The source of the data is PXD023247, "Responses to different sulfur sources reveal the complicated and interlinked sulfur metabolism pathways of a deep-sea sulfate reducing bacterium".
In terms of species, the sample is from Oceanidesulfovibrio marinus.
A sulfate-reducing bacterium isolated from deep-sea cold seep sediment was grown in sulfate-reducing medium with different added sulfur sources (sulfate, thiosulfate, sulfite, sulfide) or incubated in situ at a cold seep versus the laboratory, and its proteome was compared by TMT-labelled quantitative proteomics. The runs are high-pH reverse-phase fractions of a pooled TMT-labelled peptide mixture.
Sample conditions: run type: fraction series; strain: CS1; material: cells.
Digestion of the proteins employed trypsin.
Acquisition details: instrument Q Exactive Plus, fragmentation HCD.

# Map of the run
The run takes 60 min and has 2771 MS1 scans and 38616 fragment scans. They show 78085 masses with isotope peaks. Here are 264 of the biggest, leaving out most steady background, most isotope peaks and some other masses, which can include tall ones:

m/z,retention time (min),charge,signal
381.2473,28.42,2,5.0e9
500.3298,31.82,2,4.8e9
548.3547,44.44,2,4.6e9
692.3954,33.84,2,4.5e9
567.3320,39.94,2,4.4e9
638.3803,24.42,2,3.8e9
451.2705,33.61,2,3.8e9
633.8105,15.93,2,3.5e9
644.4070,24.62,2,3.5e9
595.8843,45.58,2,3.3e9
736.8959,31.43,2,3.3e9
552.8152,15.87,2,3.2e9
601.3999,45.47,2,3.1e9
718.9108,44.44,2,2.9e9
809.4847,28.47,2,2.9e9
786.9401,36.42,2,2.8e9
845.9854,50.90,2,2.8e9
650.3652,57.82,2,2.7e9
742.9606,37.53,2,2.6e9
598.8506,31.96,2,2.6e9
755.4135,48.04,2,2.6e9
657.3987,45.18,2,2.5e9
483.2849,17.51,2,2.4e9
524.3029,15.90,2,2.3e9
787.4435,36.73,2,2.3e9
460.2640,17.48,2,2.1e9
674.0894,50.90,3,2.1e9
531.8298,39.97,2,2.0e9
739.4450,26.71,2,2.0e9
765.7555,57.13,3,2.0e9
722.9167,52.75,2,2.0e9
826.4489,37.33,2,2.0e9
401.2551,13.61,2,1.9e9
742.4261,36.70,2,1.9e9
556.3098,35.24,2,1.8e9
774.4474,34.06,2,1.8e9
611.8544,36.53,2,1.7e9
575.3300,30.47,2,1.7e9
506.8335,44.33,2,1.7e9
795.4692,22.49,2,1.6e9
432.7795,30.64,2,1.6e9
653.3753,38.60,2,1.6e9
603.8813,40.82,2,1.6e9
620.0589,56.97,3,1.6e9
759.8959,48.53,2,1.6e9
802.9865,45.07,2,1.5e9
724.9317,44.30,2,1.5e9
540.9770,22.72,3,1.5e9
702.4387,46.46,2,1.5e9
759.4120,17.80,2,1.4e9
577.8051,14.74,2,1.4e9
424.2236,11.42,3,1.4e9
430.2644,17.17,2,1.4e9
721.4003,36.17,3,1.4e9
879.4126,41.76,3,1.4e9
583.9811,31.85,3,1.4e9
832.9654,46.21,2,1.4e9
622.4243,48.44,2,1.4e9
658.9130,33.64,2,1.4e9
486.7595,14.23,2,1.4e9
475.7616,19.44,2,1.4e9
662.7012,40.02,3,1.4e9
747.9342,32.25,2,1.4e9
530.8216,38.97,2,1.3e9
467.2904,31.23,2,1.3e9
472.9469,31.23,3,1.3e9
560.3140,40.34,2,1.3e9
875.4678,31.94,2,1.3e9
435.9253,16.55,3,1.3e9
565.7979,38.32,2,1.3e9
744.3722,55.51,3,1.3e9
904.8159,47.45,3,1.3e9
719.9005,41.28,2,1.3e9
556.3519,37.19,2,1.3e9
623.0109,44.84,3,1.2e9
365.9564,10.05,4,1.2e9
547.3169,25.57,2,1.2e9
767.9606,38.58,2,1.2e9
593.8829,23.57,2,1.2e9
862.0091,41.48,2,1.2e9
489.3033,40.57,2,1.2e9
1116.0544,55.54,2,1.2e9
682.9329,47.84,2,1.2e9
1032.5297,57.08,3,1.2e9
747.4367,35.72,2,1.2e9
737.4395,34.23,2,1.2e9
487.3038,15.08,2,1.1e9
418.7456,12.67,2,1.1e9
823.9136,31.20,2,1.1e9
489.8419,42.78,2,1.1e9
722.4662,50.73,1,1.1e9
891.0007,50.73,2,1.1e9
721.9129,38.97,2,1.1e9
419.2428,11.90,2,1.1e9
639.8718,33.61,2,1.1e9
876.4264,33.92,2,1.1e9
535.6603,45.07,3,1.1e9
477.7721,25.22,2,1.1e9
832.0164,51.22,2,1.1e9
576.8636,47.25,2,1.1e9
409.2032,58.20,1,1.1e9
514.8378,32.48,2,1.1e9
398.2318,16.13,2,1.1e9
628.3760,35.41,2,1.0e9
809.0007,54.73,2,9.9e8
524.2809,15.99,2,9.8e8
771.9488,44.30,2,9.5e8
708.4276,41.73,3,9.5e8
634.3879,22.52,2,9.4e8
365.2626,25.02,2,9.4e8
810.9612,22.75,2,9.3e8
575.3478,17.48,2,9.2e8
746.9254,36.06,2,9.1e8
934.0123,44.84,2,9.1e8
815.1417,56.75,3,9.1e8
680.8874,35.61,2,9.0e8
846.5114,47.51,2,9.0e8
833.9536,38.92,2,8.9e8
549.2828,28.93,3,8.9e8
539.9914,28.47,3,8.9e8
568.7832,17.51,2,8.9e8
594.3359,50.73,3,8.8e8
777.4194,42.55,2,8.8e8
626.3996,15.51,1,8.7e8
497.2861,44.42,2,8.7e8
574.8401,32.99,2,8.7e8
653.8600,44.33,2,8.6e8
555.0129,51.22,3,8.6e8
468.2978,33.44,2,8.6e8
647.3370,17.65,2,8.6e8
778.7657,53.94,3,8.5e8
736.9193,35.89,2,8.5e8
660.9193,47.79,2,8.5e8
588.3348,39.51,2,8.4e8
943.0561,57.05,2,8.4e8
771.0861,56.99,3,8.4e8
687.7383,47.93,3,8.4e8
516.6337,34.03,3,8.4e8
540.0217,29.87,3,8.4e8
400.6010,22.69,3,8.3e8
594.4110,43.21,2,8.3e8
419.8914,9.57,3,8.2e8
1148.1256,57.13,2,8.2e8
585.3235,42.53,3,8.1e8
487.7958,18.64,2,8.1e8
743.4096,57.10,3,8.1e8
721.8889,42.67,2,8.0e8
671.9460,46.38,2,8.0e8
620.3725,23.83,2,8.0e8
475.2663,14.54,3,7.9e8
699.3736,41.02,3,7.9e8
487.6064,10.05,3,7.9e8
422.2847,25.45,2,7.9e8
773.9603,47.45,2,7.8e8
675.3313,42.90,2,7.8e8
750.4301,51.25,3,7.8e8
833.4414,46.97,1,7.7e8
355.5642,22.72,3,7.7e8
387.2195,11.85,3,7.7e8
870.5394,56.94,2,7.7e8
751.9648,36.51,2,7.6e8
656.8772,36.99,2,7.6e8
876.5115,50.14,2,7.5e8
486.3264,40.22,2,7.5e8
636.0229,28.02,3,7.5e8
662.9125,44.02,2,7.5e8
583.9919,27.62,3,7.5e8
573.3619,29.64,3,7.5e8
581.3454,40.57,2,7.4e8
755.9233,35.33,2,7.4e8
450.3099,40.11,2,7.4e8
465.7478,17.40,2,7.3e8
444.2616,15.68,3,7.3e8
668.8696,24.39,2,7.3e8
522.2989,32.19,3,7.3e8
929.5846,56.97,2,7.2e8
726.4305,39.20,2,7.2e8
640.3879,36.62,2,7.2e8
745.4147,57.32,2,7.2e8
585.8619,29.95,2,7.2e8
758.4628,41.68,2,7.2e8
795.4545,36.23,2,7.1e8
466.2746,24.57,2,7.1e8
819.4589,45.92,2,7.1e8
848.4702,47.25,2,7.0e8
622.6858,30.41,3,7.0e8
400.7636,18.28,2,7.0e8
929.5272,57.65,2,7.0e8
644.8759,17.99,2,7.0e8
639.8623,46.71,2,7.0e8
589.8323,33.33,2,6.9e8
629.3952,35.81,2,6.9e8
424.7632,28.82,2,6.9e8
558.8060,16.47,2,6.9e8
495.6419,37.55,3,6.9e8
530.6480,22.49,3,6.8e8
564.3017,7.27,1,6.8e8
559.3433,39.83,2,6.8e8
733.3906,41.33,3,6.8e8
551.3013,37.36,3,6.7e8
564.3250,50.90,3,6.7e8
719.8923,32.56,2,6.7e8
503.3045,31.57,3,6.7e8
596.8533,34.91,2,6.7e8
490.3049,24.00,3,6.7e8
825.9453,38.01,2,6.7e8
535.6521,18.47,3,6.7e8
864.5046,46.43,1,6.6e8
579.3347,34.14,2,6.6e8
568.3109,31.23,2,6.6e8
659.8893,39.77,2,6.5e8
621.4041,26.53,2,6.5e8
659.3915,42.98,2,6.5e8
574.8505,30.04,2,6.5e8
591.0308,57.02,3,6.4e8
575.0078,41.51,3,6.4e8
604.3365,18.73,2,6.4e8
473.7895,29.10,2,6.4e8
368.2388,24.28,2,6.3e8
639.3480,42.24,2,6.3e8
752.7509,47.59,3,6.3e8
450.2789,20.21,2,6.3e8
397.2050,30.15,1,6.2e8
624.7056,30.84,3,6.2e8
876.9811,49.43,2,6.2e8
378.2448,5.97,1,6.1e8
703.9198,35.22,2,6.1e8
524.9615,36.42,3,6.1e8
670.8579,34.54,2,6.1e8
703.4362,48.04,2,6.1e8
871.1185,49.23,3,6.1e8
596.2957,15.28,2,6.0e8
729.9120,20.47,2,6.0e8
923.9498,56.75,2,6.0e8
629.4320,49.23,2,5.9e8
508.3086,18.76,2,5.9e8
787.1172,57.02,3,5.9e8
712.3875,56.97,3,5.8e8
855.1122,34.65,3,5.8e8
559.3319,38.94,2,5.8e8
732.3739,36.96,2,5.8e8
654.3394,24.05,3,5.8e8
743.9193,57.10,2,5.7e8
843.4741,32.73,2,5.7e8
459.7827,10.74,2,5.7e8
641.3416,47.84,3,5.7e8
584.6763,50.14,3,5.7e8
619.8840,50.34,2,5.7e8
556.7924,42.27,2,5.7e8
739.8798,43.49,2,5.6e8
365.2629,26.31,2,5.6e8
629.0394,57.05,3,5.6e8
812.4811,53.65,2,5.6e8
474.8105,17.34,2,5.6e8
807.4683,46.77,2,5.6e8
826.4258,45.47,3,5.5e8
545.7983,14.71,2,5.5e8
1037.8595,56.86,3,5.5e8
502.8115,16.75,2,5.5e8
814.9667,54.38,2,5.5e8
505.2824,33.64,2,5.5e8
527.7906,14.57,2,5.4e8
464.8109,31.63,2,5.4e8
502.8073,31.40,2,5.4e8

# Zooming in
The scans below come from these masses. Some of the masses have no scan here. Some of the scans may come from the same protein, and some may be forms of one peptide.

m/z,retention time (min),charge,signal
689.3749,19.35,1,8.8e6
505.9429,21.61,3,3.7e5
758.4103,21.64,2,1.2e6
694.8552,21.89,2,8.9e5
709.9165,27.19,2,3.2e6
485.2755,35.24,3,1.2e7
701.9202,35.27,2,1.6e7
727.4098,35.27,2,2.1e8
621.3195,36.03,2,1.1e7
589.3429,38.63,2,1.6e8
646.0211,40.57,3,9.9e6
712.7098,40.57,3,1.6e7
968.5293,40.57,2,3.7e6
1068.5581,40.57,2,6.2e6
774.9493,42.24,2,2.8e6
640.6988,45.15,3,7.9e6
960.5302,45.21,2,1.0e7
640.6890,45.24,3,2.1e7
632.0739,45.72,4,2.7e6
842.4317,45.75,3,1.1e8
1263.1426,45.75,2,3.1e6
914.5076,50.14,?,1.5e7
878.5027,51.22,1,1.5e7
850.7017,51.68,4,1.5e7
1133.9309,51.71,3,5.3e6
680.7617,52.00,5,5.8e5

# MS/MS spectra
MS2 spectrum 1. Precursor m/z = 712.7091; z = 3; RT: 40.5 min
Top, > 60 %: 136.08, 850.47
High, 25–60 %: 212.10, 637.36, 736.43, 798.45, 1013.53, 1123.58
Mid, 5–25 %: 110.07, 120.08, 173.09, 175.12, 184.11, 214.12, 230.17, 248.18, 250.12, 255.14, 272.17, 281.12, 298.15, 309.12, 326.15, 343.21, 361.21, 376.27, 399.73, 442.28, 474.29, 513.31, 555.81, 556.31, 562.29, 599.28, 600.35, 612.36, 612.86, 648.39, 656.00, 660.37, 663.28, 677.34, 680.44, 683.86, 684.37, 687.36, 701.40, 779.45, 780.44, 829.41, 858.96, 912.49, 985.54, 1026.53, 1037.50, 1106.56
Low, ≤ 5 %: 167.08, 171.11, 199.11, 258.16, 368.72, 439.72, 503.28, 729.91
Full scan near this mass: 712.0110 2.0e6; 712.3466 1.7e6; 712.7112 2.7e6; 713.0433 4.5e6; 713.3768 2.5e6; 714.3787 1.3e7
Hits:
1. [TMT6plex]-MIYVNYPNNPTSAVAPR | 0.99
Peak annotations:
Imm-Y 136.08
internal AV 171.11
y1 175.12
internal PN-CO 184.11
internal PT 199.11
internal PN 212.10
internal VN 214.12
intact tag 230.17
y2-NH3 255.14
y2 272.17
internal PNN 326.15
y3 343.21
b1 361.21
y8++ 399.73
y4 442.28
b2 474.29
y5 513.31
y11++ 562.29
y6 600.35
b3 637.36
y7-NH3 684.37
y7 701.40
b4 736.43
y8-H2O 780.44
y8 798.45
b5 850.47
y9 912.49
a6 985.54
b6 1013.53
y10 1026.53
y11-NH3 1106.56
y11 1123.58

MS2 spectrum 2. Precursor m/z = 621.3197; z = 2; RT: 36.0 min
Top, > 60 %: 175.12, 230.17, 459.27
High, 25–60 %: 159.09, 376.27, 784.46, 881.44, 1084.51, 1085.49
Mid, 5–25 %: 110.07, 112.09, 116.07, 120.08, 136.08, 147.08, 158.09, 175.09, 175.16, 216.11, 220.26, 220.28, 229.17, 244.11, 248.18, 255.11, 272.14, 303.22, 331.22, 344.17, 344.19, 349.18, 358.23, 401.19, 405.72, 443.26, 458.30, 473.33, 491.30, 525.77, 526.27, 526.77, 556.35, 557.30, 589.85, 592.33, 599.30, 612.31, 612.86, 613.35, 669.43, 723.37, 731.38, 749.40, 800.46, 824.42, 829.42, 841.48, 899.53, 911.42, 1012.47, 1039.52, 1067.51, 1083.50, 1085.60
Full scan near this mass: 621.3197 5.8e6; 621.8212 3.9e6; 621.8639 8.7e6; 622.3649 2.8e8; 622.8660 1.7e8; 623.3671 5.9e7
Hits:
1. [TMT6plex]-TFNMTGWR | 0.99
Peak annotations:
Imm-R-NH3 112.09
Imm-F 120.08
y1-NH3 158.09
Imm-W 159.09
y1 175.12
intact tag 230.17
a1 303.22
b1 331.22
y2-NH3 344.17
y3-NH3 401.19
b3 592.33
prec-H2O++ 612.31
b4 723.37
b5 824.42
b6 881.44
y7 911.42
a7 1039.52
b7 1067.51

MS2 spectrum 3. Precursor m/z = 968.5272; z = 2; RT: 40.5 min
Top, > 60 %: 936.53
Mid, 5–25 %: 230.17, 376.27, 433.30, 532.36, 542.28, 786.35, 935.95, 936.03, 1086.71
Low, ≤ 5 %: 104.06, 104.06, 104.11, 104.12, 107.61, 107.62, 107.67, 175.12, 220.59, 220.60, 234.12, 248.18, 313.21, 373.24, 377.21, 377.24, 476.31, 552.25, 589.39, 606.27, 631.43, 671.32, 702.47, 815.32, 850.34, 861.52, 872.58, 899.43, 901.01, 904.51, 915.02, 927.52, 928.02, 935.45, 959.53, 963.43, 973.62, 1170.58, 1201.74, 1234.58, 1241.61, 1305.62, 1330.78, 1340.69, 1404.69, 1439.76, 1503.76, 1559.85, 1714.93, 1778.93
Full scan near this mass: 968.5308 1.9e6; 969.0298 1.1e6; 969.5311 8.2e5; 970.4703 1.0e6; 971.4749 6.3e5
Hits:
1. [TMT6plex]-M[Oxidation]NDEDLTGLAVVGK[TMT6plex] | 0.99
Peak annotations:
intact tag 230.17
y1 376.27
b1 377.21
y2 433.30
y3 532.36
b3-CH4SO 542.28
b3 606.27
y4 631.43
b4-CH4SO 671.32
y5 702.47
b5-CH4SO 786.35
b5 850.34
y7 872.58
b6-CH4SO 899.43
prec-CH4SO++ 936.53
prec-H2O++ 959.53
b6 963.43
y8 973.62
y9 1086.71
b9-CH4SO 1170.58
y10 1201.74
b9 1234.58
b10-CH4SO 1241.61
b10 1305.62
y11 1330.78
b11-CH4SO 1340.69
b11 1404.69
b12-CH4SO 1439.76
b12 1503.76
y13 1559.85

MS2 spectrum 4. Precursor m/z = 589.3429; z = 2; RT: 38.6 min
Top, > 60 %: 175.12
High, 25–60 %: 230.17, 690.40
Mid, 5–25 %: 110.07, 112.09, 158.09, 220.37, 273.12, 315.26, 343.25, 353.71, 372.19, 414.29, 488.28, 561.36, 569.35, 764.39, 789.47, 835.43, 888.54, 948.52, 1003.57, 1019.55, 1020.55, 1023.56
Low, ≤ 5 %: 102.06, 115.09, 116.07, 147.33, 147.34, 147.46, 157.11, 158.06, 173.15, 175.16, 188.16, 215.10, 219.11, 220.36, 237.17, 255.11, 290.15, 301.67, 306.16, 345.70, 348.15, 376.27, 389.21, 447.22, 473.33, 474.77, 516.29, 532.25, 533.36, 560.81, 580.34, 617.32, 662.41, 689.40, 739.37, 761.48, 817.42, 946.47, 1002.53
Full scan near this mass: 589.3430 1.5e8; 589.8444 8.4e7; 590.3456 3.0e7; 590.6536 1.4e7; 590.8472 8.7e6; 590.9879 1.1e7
Hits:
1. [TMT6plex]-IAFEVVDR | 0.99
Peak annotations:
Imm-E 102.06
Imm-R-NH3 112.09
y1-H2O 157.11
y1-NH3 158.09
y1 175.12
internal VD 215.10
internal AF 219.11
intact tag 230.17
y2-NH3 273.12
y2 290.15
a1 315.26
b1 343.25
internal AFE 348.15
y3-NH3 372.19
y3 389.21
b2 414.29
internal AFEV 447.22
y4 488.28
a3 533.36
b3 561.36
prec-H2O++ 580.34
y5 617.32
a4 662.41
b4 690.40
a5 761.48
y6 764.39
b5 789.47
y7-H2O 817.42
y7 835.43
b6 888.54
b7 1003.57

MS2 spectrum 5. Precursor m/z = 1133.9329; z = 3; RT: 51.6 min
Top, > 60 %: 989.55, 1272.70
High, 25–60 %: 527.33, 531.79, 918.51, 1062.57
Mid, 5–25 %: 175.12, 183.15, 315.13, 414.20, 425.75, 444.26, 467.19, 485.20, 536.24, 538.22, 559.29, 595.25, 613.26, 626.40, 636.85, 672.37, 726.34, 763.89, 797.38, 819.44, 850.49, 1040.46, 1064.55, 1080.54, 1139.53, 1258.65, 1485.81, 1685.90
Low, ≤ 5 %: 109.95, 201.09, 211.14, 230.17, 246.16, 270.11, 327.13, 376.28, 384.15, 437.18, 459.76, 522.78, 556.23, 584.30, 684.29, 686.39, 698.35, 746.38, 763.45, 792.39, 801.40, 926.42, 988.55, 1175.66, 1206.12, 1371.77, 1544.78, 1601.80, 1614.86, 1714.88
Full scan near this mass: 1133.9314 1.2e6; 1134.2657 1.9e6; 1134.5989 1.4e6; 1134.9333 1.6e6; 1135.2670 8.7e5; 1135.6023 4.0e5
Hits:
1. [TMT6plex]-VDDIFVAPGN[Deamidated]GGTAGIAENVPIPDSHVPALAR | 0.95
Peak annotations:
y1 175.12
internal PI-CO 183.15
internal AE 201.09
internal PI 211.14
intact tag 230.17
y2 246.16
internal PGN[Deamidated] 270.11
internal AEN 315.13
internal PGN[Deamidated]G 327.13
internal PGN[Deamidated]GG 384.15
internal AENV 414.20
y8++ 425.75
internal PDSH 437.18
b2 444.26
internal PGN[Deamidated]GGT 485.20
y10-H2O++ 522.78
y5 527.33
y10++ 531.79
internal PDSHV 536.24
b3 559.29
y6 626.40
y12++ 636.85
b4 672.37
y13++ 686.39
y7 763.45
b5 819.44
y8 850.49
b6 918.51
b7 989.55
y10 1062.57
y11 1175.66
y25++ 1206.12
b10 1258.65
y12 1272.70
y13 1371.77
y14 1485.81
b14 1544.78
b15 1601.80
y15 1614.86
y16 1685.90
b16 1714.88

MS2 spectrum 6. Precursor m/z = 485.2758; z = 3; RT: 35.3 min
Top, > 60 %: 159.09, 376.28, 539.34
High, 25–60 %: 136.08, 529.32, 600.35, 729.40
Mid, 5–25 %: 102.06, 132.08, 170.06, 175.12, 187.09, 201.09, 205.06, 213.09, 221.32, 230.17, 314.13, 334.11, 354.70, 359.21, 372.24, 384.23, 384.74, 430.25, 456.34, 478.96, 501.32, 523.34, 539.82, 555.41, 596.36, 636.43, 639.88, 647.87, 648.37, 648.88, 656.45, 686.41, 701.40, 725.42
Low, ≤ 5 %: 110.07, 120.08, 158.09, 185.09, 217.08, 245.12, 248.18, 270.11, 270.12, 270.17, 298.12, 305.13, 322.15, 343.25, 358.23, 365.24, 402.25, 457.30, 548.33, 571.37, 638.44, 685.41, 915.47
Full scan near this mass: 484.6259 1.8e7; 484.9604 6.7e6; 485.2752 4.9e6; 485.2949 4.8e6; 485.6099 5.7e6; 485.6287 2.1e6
Hits:
1. [TMT6plex]-EAVAEWYK[TMT6plex] | 0.99
Peak annotations:
Imm-E 102.06
Imm-Y 136.08
Imm-W 159.09
internal AE 201.09
intact tag 230.17
y2++ 270.17
y3-NH3++ 354.70
b1 359.21
y1 376.28
a2 402.25
b2 430.25
a3 501.32
b3 529.32
y2 539.34
b4 600.35
a5 701.40
y3 725.42
b5 729.40
b6 915.47

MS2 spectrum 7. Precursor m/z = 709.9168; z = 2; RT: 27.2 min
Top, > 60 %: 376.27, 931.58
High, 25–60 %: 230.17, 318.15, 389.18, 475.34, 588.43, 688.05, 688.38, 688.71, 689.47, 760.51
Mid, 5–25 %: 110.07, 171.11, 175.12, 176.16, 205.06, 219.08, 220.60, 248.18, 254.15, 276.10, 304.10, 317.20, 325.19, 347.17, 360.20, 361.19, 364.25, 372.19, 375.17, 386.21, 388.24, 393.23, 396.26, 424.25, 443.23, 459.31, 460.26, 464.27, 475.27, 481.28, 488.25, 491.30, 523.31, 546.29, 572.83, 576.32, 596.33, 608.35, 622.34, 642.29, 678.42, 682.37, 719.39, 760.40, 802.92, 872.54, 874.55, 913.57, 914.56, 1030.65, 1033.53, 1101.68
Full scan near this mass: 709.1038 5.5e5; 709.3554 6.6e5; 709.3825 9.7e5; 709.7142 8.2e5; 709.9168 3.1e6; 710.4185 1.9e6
Hits:
1. LGM[Oxidation]AVGNATLVK[TMT6plex] | 0.99
Peak annotations:
b2 171.11
internal GM[Oxidation] 205.06
internal M[Oxidation]A 219.08
intact tag 230.17
b3-CH4SO 254.15
internal GM[Oxidation]A 276.10
b3 318.15
b4-CH4SO 325.19
a4 361.19
internal GM[Oxidation]AV 375.17
y1 376.27
b4 389.18
b5-CH4SO 424.25
a5 460.26
y2 475.34
b6-CH4SO 481.28
b5 488.25
y3 588.43
b7-NH3 642.29
y4 689.47
y5 760.51
y6 874.55
y7-H2O 913.57
y7 931.58
y8 1030.65
y9 1101.68

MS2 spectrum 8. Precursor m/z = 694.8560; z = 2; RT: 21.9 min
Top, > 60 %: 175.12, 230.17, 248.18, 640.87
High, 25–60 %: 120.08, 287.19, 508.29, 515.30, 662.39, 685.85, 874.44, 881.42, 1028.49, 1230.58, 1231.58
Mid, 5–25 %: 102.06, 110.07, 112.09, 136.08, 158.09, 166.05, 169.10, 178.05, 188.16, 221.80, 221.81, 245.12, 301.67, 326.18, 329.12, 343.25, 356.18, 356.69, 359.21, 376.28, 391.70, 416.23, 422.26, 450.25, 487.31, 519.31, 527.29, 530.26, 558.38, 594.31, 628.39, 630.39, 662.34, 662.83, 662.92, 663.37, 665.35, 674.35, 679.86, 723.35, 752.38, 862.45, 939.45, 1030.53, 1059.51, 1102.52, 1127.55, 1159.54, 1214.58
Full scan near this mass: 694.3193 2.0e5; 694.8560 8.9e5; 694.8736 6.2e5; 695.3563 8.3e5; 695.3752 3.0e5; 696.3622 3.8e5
Hits:
1. [TMT6plex]-GYGSSAEFVSR | 0.99
Peak annotations:
Imm-E 102.06
Imm-R-NH3 112.09
Imm-F 120.08
Imm-Y 136.08
y1-NH3 158.09
y1 175.12
intact tag 230.17
y2-NH3 245.12
b1 287.19
a2 422.26
b2 450.25
y4 508.29
b4 594.31
prec-H2O++ 685.85
b6 752.38
b7 881.42
y9 939.45
b8 1028.49
y10 1102.52
b9 1127.55
b10 1214.58

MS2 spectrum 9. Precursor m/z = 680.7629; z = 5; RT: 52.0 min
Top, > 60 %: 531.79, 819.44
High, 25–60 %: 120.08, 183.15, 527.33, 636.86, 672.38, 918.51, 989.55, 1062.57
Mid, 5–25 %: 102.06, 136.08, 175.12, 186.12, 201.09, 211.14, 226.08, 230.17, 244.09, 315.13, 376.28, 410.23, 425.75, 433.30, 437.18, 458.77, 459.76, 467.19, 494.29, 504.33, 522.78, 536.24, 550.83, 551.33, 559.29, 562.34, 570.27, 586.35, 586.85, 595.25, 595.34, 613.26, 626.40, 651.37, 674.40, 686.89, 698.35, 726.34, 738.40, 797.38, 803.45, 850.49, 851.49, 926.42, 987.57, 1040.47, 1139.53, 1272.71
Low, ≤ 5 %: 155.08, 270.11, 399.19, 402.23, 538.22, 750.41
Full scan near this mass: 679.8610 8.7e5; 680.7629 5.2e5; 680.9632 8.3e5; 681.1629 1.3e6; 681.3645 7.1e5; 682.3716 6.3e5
The same neutral mass as scan 5, in a different charge state and at about the same time. Shared peaks include that scan's y5, y6, y8, y8++, y10, y10++, y12 and y12++.
Hits:
1. [TMT6plex]-VDDIFVAPGN[Deamidated]GGTAGIAENVPIPDSHVPALAR | 0.75
2. [TMT6plex]-VDDIFVAPGNGGTAGIAEN[Deamidated]VPIPDSHVPALAR | 0.10
3. [TMT6plex]-VDDIFVAPGNGGTAGIAENVPIPDSHVPALAR via the M+1 peak | 0.05
Peak annotations for the leading candidate:
Imm-E 102.06
Imm-F 120.08
internal PG 155.08
y1 175.12
internal PI-CO 183.15
internal AE 201.09
internal PI 211.14
internal EN-H2O 226.08
intact tag 230.17
internal EN 244.09
internal PGN[Deamidated] 270.11
internal AEN 315.13
y8++ 425.75
internal PDSH 437.18
y10-H2O++ 522.78
y5 527.33
y10++ 531.79
internal PDSHV 536.24
b3 559.29
y6 626.40
y12++ 636.86
b4 672.38
b5 819.44
y8 850.49
b6 918.51
b7 989.55
y10 1062.57
y12 1272.71

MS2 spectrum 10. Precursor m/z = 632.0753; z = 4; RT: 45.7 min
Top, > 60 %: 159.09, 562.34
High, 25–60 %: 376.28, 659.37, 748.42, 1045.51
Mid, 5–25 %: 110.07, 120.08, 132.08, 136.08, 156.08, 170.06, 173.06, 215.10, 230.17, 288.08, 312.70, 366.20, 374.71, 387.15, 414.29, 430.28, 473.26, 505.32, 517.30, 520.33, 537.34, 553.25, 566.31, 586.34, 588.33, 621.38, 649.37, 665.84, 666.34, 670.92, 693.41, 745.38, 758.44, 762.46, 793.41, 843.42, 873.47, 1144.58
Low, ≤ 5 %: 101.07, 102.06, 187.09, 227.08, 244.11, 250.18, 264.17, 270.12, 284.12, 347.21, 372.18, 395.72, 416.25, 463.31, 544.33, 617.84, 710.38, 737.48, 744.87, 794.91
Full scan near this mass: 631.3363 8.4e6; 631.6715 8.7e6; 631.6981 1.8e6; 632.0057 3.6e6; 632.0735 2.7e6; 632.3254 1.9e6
Hits:
1. [TMT6plex]-QDIPC[Carbamidomethyl]FGPDAYAAQLEGSK[TMT6plex] | 0.99
Peak annotations:
Imm-Q 101.07
Imm-E 102.06
Imm-F 120.08
Imm-Y 136.08
intact tag 230.17
y1 376.28
y2 463.31
b2 473.26
y3 520.33
b3 586.34
y4 649.37
y5 762.46
b5 843.42

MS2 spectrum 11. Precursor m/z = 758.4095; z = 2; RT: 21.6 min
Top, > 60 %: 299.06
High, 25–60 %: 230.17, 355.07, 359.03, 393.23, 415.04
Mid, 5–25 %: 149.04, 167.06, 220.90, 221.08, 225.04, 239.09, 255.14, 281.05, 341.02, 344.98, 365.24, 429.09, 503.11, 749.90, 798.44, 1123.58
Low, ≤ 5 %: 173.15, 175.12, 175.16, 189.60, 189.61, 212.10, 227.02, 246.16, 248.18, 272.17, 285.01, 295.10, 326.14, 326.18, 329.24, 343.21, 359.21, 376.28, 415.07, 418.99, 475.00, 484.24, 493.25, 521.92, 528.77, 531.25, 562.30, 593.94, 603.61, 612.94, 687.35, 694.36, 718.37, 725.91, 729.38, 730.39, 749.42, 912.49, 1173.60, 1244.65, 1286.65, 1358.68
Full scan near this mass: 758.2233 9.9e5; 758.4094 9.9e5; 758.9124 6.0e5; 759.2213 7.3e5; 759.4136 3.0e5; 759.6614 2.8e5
Relative to scan 1, this peptide measures about 620.30 Da lighter. Shared peaks include that scan's y1, y2, y3, y8, y9, y11 and y11++. Moved by the same mass: that scan's b6 to 393.23 (b1 here).
Hits:
1. [TMT6plex]-YPNNPTSAVAPR | 0.99
Peak annotations:
y1 175.12
intact tag 230.17
y2-NH3 255.14
y2 272.17
y3-NH3 326.18
y3 343.21
a1 365.24
b1 393.23
y11++ 562.30
b4 718.37
prec-NH3++ 749.90
y8 798.44
y9 912.49
y11 1123.58
b9 1173.60
b10 1244.65

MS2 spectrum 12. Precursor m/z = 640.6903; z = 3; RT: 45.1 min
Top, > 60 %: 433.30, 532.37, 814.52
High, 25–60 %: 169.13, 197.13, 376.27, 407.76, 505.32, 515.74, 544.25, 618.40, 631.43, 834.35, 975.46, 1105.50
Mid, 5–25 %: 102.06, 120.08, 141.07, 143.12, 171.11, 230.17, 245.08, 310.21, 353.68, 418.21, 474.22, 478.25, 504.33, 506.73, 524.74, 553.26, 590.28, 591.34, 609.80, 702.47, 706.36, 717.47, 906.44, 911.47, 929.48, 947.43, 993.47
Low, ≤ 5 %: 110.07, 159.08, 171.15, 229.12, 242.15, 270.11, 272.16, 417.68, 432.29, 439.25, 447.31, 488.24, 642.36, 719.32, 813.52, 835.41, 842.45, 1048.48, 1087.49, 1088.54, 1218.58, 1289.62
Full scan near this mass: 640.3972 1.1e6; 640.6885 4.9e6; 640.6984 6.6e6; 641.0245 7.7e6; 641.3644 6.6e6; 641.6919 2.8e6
Relative to scan 3, the neutral mass is about 15.99 Da lighter. The peaks in common include scan 3's y1, y2, y3, y4 and y5. Moved by the same mass: that scan's b3 to 590.28, b5 to 834.35, b6 to 947.43, b9 to 1218.58, b10 to 1289.62.
Hits:
1. [TMT6plex]-MNDEDLTGLAVVGK[TMT6plex] | 0.99
Peak annotations:
Imm-E 102.06
intact tag 230.17
internal GLA 242.15
internal LTG 272.16
y1 376.27
y2 433.30
y3 532.37
b3 590.28
y4 631.43
y5 702.47
b4 719.32
b5 834.35
b6 947.43
b7 1048.48
b8-H2O 1087.49
b8 1105.50
b9 1218.58
b10 1289.62

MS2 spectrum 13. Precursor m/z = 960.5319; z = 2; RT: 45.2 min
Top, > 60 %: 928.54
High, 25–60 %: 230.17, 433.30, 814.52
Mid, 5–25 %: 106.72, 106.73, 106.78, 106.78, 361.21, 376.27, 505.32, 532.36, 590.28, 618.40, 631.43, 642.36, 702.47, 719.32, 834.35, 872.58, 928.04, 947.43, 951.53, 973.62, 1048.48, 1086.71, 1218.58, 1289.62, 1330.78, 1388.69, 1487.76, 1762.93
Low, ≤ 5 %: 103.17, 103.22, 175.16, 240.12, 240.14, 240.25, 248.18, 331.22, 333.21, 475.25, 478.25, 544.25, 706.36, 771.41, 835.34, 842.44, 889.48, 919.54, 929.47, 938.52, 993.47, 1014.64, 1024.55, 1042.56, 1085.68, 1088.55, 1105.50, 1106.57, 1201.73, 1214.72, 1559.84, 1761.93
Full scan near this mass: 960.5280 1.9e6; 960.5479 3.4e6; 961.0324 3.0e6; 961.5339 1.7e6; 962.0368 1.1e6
Same neutral mass as scan 12, in a different charge state and at about the same time. The peaks in common include that scan's b8, b9, b10, y1, y2, y3, y4 and y5.
Hits:
1. [TMT6plex]-MNDEDLTGLAVVGK[TMT6plex] | 0.99
Peak annotations:
intact tag 230.17
a1 333.21
b1 361.21
y1 376.27
y2 433.30
b2 475.25
y3 532.36
b3 590.28
y4 631.43
y5 702.47
b4 719.32
b5 834.35
y7 872.58
b6 947.43
prec-H2O++ 951.53
y8 973.62
b7 1048.48
y9 1086.71
b8 1105.50
y10 1201.73
b9 1218.58
b10 1289.62
y11 1330.78
b11 1388.69
b12 1487.76
y13 1559.84

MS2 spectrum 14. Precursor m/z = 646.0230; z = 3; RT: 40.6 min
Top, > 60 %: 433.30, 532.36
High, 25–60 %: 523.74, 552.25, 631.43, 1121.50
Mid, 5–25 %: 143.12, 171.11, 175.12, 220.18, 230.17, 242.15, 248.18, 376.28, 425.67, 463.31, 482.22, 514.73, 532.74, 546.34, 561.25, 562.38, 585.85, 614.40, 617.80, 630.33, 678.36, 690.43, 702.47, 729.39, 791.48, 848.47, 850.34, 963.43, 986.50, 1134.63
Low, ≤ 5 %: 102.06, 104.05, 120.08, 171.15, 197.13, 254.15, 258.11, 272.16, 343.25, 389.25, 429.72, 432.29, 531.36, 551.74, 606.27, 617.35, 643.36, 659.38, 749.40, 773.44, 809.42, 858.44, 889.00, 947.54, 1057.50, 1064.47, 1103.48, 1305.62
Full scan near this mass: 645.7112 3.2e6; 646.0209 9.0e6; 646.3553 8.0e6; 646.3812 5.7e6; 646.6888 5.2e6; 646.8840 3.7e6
The same neutral mass as scan 3, at another charge and at about the same time. Shared peaks include that scan's b5, b6, b10, y1, y2, y3, y4 and y5.
Hits:
1. [TMT6plex]-M[Oxidation]NDEDLTGLAVVGK[TMT6plex] | 0.99
Peak annotations:
Imm-E 102.06
Imm-M 104.05
internal GL-CO 143.12
internal GL 171.11
intact tag 230.17
internal GLA 242.15
internal LTG-H2O 254.15
internal LTG 272.16
y1 376.28
y2 433.30
y3 532.36
b3 606.27
y4-NH3 614.40
y4 631.43
y5 702.47
b5 850.34
b6 963.43
b8-CH4SO 1057.50
b7 1064.47
b8-H2O 1103.48
b8 1121.50
b10 1305.62

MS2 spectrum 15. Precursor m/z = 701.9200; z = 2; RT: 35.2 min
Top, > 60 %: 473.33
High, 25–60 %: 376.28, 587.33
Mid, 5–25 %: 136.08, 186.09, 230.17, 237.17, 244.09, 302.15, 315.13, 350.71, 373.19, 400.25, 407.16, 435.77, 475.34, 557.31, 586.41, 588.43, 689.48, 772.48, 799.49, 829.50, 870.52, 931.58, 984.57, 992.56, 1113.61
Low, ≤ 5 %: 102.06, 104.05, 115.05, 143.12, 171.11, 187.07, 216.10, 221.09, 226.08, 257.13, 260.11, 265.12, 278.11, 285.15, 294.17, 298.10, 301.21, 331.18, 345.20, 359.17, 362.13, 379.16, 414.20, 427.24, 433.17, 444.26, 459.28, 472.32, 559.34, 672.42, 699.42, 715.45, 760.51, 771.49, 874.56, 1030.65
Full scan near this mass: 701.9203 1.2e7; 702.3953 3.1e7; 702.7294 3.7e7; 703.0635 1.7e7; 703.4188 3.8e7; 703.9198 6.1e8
Compared with scan 7, this peptide measures about 15.99 Da lighter. Recurring here: that scan's y1, y2, y3, y4, y5, y6, y7 and y8. Shifted by that mass: that scan's b3 to 302.15, b4 to 373.19.
Hits:
1. LGMAVGNATLVK[TMT6plex] | 0.99
Peak annotations:
Imm-M 104.05
a2 143.12
b2 171.11
intact tag 230.17
b3 302.15
a4 345.20
b4 373.19
y1 376.28
y2 475.34
y3 588.43
y4 689.48
y5 760.51
y6 874.56
y7 931.58
y8 1030.65

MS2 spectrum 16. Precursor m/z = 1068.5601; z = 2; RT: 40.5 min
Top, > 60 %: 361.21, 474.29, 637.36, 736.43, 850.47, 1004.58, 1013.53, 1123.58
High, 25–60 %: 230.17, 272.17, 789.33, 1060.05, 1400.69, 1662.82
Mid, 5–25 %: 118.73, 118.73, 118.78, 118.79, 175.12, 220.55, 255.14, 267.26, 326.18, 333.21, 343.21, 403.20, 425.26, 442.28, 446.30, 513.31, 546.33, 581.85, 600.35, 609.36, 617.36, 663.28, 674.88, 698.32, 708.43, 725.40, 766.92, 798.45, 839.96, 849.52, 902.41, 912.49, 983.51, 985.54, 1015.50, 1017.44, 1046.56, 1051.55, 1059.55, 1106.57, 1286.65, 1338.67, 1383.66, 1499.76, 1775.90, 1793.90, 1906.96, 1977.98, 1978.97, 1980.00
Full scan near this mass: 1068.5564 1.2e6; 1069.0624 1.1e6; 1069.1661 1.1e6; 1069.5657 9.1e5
The same neutral mass as scan 1, in a different charge state and at about the same time. The peaks in common include that scan's y2, y3, y4, y5, y6, y8, y9 and y11.
Hits:
1. [TMT6plex]-MIYVNYPNNPTSAVAPR | 0.99
Peak annotations:
y1 175.12
intact tag 230.17
y2-NH3 255.14
y2 272.17
y3-NH3 326.18
a1 333.21
y3 343.21
b1 361.21
y4 442.28
a2 446.30
b2 474.29
y5 513.31
y6 600.35
a3 609.36
b3 637.36
a4 708.43
b4 736.43
y8 798.45
b5 850.47
y9 912.49
a6 985.54
b6 1013.53
prec-H2O++ 1059.55
prec-NH3++ 1060.05
y11-NH3 1106.57
y11 1123.58
y12 1286.65
b9 1338.67
y13-NH3 1383.66
y13 1400.69
y14 1499.76
y15 1662.82
y16 1775.90
b14 1793.90

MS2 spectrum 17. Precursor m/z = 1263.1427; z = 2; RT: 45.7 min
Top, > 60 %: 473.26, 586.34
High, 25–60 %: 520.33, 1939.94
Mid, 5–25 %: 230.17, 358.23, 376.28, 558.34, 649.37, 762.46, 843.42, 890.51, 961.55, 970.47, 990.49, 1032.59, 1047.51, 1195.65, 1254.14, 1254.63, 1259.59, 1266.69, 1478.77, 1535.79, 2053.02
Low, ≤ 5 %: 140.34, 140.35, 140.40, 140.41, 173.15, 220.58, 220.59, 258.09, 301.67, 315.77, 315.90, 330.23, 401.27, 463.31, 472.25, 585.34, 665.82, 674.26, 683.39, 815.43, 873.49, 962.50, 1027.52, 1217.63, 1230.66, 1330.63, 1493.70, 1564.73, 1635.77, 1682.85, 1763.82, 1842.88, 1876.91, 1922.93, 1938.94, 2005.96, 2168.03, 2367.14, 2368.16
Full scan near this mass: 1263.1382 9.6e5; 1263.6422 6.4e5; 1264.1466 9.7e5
Same neutral mass as scan 10, in a different charge state and at about the same time. Recurring here: that scan's b2, b3, b5, y1, y2, y3, y4 and y5.
Hits:
1. [TMT6plex]-QDIPC[Carbamidomethyl]FGPDAYAAQLEGSK[TMT6plex] | 0.99
Peak annotations:
intact tag 230.17
internal PC[Carbamidomethyl] 258.09
a1 330.23
b1 358.23
y1 376.28
y2 463.31
b2 473.26
y3 520.33
a3 558.34
b3 586.34
y4 649.37
internal PC[Carbamidomethyl]FGPD 674.26
b4 683.39
y5 762.46
a5 815.43
b5 843.42
y6-NH3 873.49
y6 890.51
y7 961.55
a6 962.50
y16++ 970.47
b6 990.49
y8 1032.59
b7 1047.51
y9 1195.65
prec-H2O++ 1254.14
prec-NH3++ 1254.63
b9 1259.59
y10 1266.69
b10 1330.63
y12 1478.77
b11 1493.70
y13 1535.79
b12 1564.73
b13 1635.77
y14 1682.85
b14 1763.82
y15 1842.88
b15 1876.91
y16-NH3 1922.93
y16 1939.94
b16 2005.96
y17 2053.02
y18 2168.03

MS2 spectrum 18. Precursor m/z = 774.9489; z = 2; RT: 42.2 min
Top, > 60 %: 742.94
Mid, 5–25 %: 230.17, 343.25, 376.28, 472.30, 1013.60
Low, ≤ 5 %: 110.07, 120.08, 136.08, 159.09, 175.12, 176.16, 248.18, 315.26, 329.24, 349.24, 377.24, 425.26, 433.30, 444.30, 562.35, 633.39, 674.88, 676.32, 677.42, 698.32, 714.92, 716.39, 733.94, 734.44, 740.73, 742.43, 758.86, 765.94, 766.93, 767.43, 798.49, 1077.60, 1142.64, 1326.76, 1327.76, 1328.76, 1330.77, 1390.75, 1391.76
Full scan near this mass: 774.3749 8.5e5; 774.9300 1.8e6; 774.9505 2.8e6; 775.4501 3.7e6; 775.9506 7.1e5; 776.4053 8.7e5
Hits:
1. [TMT6plex]-LEPSM[Oxidation]IAWK[TMT6plex] | 0.99
Peak annotations:
Imm-W 159.09
intact tag 230.17
a1 315.26
b1 343.25
y1 376.28
a2 444.30
b2 472.30
y2 562.35
y3 633.39
prec-CH4SO++ 742.94
prec-H2O++ 765.94
y7-CH4SO 1013.60
y7 1077.60
y8-CH4SO 1142.64

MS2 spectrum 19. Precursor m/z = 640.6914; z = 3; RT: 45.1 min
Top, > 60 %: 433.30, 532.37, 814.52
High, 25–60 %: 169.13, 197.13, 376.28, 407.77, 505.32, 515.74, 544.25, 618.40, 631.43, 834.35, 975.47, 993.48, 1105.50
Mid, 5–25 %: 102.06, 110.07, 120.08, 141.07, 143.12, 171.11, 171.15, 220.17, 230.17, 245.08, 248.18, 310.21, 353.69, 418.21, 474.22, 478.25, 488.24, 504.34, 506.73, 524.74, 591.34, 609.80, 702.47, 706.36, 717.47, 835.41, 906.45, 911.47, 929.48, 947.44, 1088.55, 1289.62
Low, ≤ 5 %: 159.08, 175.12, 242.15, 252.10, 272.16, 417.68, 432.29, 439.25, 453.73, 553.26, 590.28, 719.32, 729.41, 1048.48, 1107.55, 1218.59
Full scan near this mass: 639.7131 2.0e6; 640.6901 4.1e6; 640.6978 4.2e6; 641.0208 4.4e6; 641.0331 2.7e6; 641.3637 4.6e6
Same neutral mass as scan 13, in a different charge state and at about the same time. The peaks in common include that scan's b8, b9, b10, y1, y2, y3, y4 and y5.
Hits:
1. [TMT6plex]-MNDEDLTGLAVVGK[TMT6plex] | 0.99
Peak annotations:
Imm-E 102.06
intact tag 230.17
internal GLA 242.15
internal LTG 272.16
y1 376.28
y2 433.30
y3 532.37
b3 590.28
y4 631.43
y5 702.47
b4 719.32
b5 834.35
b6 947.44
b7 1048.48
b8 1105.50
b9 1218.59
b10 1289.62

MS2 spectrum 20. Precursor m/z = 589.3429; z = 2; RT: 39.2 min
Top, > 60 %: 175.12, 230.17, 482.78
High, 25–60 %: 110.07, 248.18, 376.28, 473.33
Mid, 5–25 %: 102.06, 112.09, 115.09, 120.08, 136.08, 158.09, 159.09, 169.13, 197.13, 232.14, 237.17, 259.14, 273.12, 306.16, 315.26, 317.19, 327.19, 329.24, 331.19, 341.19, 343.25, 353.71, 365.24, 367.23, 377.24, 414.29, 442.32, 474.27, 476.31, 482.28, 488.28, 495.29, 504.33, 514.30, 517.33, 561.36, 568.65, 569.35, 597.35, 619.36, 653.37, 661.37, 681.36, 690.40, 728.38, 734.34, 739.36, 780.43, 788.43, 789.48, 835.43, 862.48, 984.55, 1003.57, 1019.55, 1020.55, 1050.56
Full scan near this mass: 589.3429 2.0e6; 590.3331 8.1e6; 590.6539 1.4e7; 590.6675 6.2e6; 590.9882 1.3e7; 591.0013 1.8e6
The same precursor as scan 4. Shared peaks include that scan's b1, b2, b3, b4, b7, y1, y4 and y7.
Hits:
1. [TMT6plex]-IAFEVVDR | 0.99
Peak annotations:
Imm-E 102.06
Imm-R-NH3 112.09
Imm-F 120.08
y1-NH3 158.09
y1 175.12
intact tag 230.17
y2-NH3 273.12
a1 315.26
b1 343.25
b2 414.29
y4 488.28
b3 561.36
b4 690.40
y7 835.43
b7 1003.57

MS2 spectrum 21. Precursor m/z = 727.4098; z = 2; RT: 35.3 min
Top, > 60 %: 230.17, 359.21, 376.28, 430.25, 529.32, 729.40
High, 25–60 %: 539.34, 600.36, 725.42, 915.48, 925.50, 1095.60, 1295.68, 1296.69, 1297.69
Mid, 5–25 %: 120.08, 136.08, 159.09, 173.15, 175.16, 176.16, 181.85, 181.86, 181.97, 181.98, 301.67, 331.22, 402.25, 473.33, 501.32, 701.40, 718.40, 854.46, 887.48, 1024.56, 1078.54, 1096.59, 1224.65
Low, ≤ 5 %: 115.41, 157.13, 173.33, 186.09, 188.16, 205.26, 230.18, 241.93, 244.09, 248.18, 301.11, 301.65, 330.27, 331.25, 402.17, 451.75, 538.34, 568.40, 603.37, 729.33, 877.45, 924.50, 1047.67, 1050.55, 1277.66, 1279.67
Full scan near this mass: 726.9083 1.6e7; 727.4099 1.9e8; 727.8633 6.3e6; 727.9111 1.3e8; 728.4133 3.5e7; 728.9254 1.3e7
The same neutral mass as scan 6, in a different charge state and at about the same time. Shared peaks include that scan's b2, b3, b4, b5, b6, y1, y2 and y3.
Hits:
1. [TMT6plex]-EAVAEWYK[TMT6plex] | 0.99
Peak annotations:
Imm-Y 136.08
Imm-W 159.09
intact tag 230.17
a1 331.22
b1 359.21
y1 376.28
a2 402.25
b2 430.25
a3 501.32
b3 529.32
y2 539.34
b4 600.36
a5 701.40
prec-H2O++ 718.40
y3 725.42
b5 729.40
y4 854.46
a6 887.48
b6 915.48
y5 925.50
y6 1024.56
a7 1050.55
b7 1078.54
y7 1095.60

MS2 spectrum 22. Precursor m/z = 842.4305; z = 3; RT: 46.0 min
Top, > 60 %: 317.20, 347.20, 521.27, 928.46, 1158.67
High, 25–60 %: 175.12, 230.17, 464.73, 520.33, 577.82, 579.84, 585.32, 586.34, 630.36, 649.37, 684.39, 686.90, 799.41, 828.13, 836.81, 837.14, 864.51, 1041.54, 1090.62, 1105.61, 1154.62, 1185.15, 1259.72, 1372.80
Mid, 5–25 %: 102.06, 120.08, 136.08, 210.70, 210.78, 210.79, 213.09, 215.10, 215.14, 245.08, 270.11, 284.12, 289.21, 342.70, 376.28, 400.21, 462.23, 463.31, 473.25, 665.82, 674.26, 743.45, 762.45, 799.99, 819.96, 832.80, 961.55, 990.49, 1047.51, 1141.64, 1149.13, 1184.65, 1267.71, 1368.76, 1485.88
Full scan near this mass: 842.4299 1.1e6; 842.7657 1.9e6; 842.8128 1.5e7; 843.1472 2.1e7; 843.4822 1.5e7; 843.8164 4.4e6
Same neutral mass as scan 17, at another charge and at about the same time. Recurring here: scan 17's b6, b7, y1, y2, y3, y4, y5 and y7.
Hits:
1. [TMT6plex]-QDIPC[Carbamidomethyl]FGPDAYAAQLEGSK[TMT6plex] | 0.90
Peak annotations:
Imm-E 102.06
Imm-F 120.08
Imm-Y 136.08
intact tag 230.17
y1 376.28
y2 463.31
b2 473.25
y3 520.33
b3 586.34
y4 649.37
y5 762.45
y7 961.55
b6 990.49
b7 1047.51
Further peaks fit a co-eluting peptide: [TMT6plex]-SPGNVDEIILTPIK[TMT6plex]EDATR (3+), giving y1 175.12, y3 347.20, y4 462.23, b4 585.32, b5 684.39, b6 799.41, b7 928.46, b8 1041.54, b9 1154.62, y8 1158.67, y9 1259.72, b10 1267.71, b11 1368.76, y10 1372.80, y11 1485.88

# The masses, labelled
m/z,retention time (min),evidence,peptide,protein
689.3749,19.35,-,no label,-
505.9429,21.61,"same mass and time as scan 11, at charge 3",[TMT6plex]-YPNNPTSAVAPR,Aminotransferase (A0A6P1ZI72)
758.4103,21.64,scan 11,[TMT6plex]-YPNNPTSAVAPR,Aminotransferase (A0A6P1ZI72)
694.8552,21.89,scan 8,[TMT6plex]-GYGSSAEFVSR,Aminotransferase (A0A6P1ZI72)
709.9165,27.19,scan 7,LGM[Oxidation]AVGNATLVK[TMT6plex],Aminotransferase (A0A6P1ZI72)
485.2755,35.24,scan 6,[TMT6plex]-EAVAEWYK[TMT6plex],Aminotransferase (A0A6P1ZI72)
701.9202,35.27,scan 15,LGMAVGNATLVK[TMT6plex],Aminotransferase (A0A6P1ZI72)
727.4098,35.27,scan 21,[TMT6plex]-EAVAEWYK[TMT6plex],Aminotransferase (A0A6P1ZI72)
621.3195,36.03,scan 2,[TMT6plex]-TFNMTGWR,Aminotransferase (A0A6P1ZI72)
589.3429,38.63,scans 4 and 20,[TMT6plex]-IAFEVVDR,Acetoin utilization protein (A0A6P1ZGC8)
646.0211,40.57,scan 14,[TMT6plex]-M[Oxidation]NDEDLTGLAVVGK[TMT6plex],Acetoin utilization protein (A0A6P1ZGC8)
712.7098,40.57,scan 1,[TMT6plex]-MIYVNYPNNPTSAVAPR,Aminotransferase (A0A6P1ZI72)
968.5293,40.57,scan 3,[TMT6plex]-M[Oxidation]NDEDLTGLAVVGK[TMT6plex],Acetoin utilization protein (A0A6P1ZGC8)
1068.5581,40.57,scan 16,[TMT6plex]-MIYVNYPNNPTSAVAPR,Aminotransferase (A0A6P1ZI72)
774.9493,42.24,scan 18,[TMT6plex]-LEPSM[Oxidation]IAWK[TMT6plex],purD
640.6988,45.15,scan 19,[TMT6plex]-MNDEDLTGLAVVGK[TMT6plex],Acetoin utilization protein (A0A6P1ZGC8)
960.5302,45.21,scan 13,[TMT6plex]-MNDEDLTGLAVVGK[TMT6plex],Acetoin utilization protein (A0A6P1ZGC8)
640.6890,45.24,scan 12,[TMT6plex]-MNDEDLTGLAVVGK[TMT6plex],Acetoin utilization protein (A0A6P1ZGC8)
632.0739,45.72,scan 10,[TMT6plex]-QDIPC[Carbamidomethyl]FGPDAYAAQLEGSK[TMT6plex],purD
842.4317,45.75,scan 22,[TMT6plex]-QDIPC[Carbamidomethyl]FGPDAYAAQLEGSK[TMT6plex],purD
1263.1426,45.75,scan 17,[TMT6plex]-QDIPC[Carbamidomethyl]FGPDAYAAQLEGSK[TMT6plex],purD
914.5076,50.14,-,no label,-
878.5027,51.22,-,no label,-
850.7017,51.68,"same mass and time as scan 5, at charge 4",[TMT6plex]-VDDIFVAPGN[Deamidated]GGTAGIAENVPIPDSHVPALAR,purD
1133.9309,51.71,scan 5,[TMT6plex]-VDDIFVAPGN[Deamidated]GGTAGIAENVPIPDSHVPALAR,purD
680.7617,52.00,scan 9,[TMT6plex]-VDDIFVAPGN[Deamidated]GGTAGIAENVPIPDSHVPALAR (uncertain),purD

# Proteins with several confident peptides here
- Scans 1, 2, 6, 7, 8, 11, 15, 16 and 21: 6 peptides of Aminotransferase (DQK91_06245, A0A6P1ZI72). These scans cover residues 78-85, 172-188, 244-263 and 336-346 of its 390 residues.
- Scans 3, 4, 12, 13, 14, 19 and 20: 2 peptides of Acetoin utilization protein (DQK91_17245, A0A6P1ZGC8). These scans cover residues 103-116 and 146-153 of its 221 residues.
- Scans 5, 9, 10, 17, 18 and 22: 3 peptides of Phosphoribosylamine--glycine ligase (purD, A0ABX6NHR4). These scans cover residues 25-56, 85-103 and 316-324 of its 423 residues.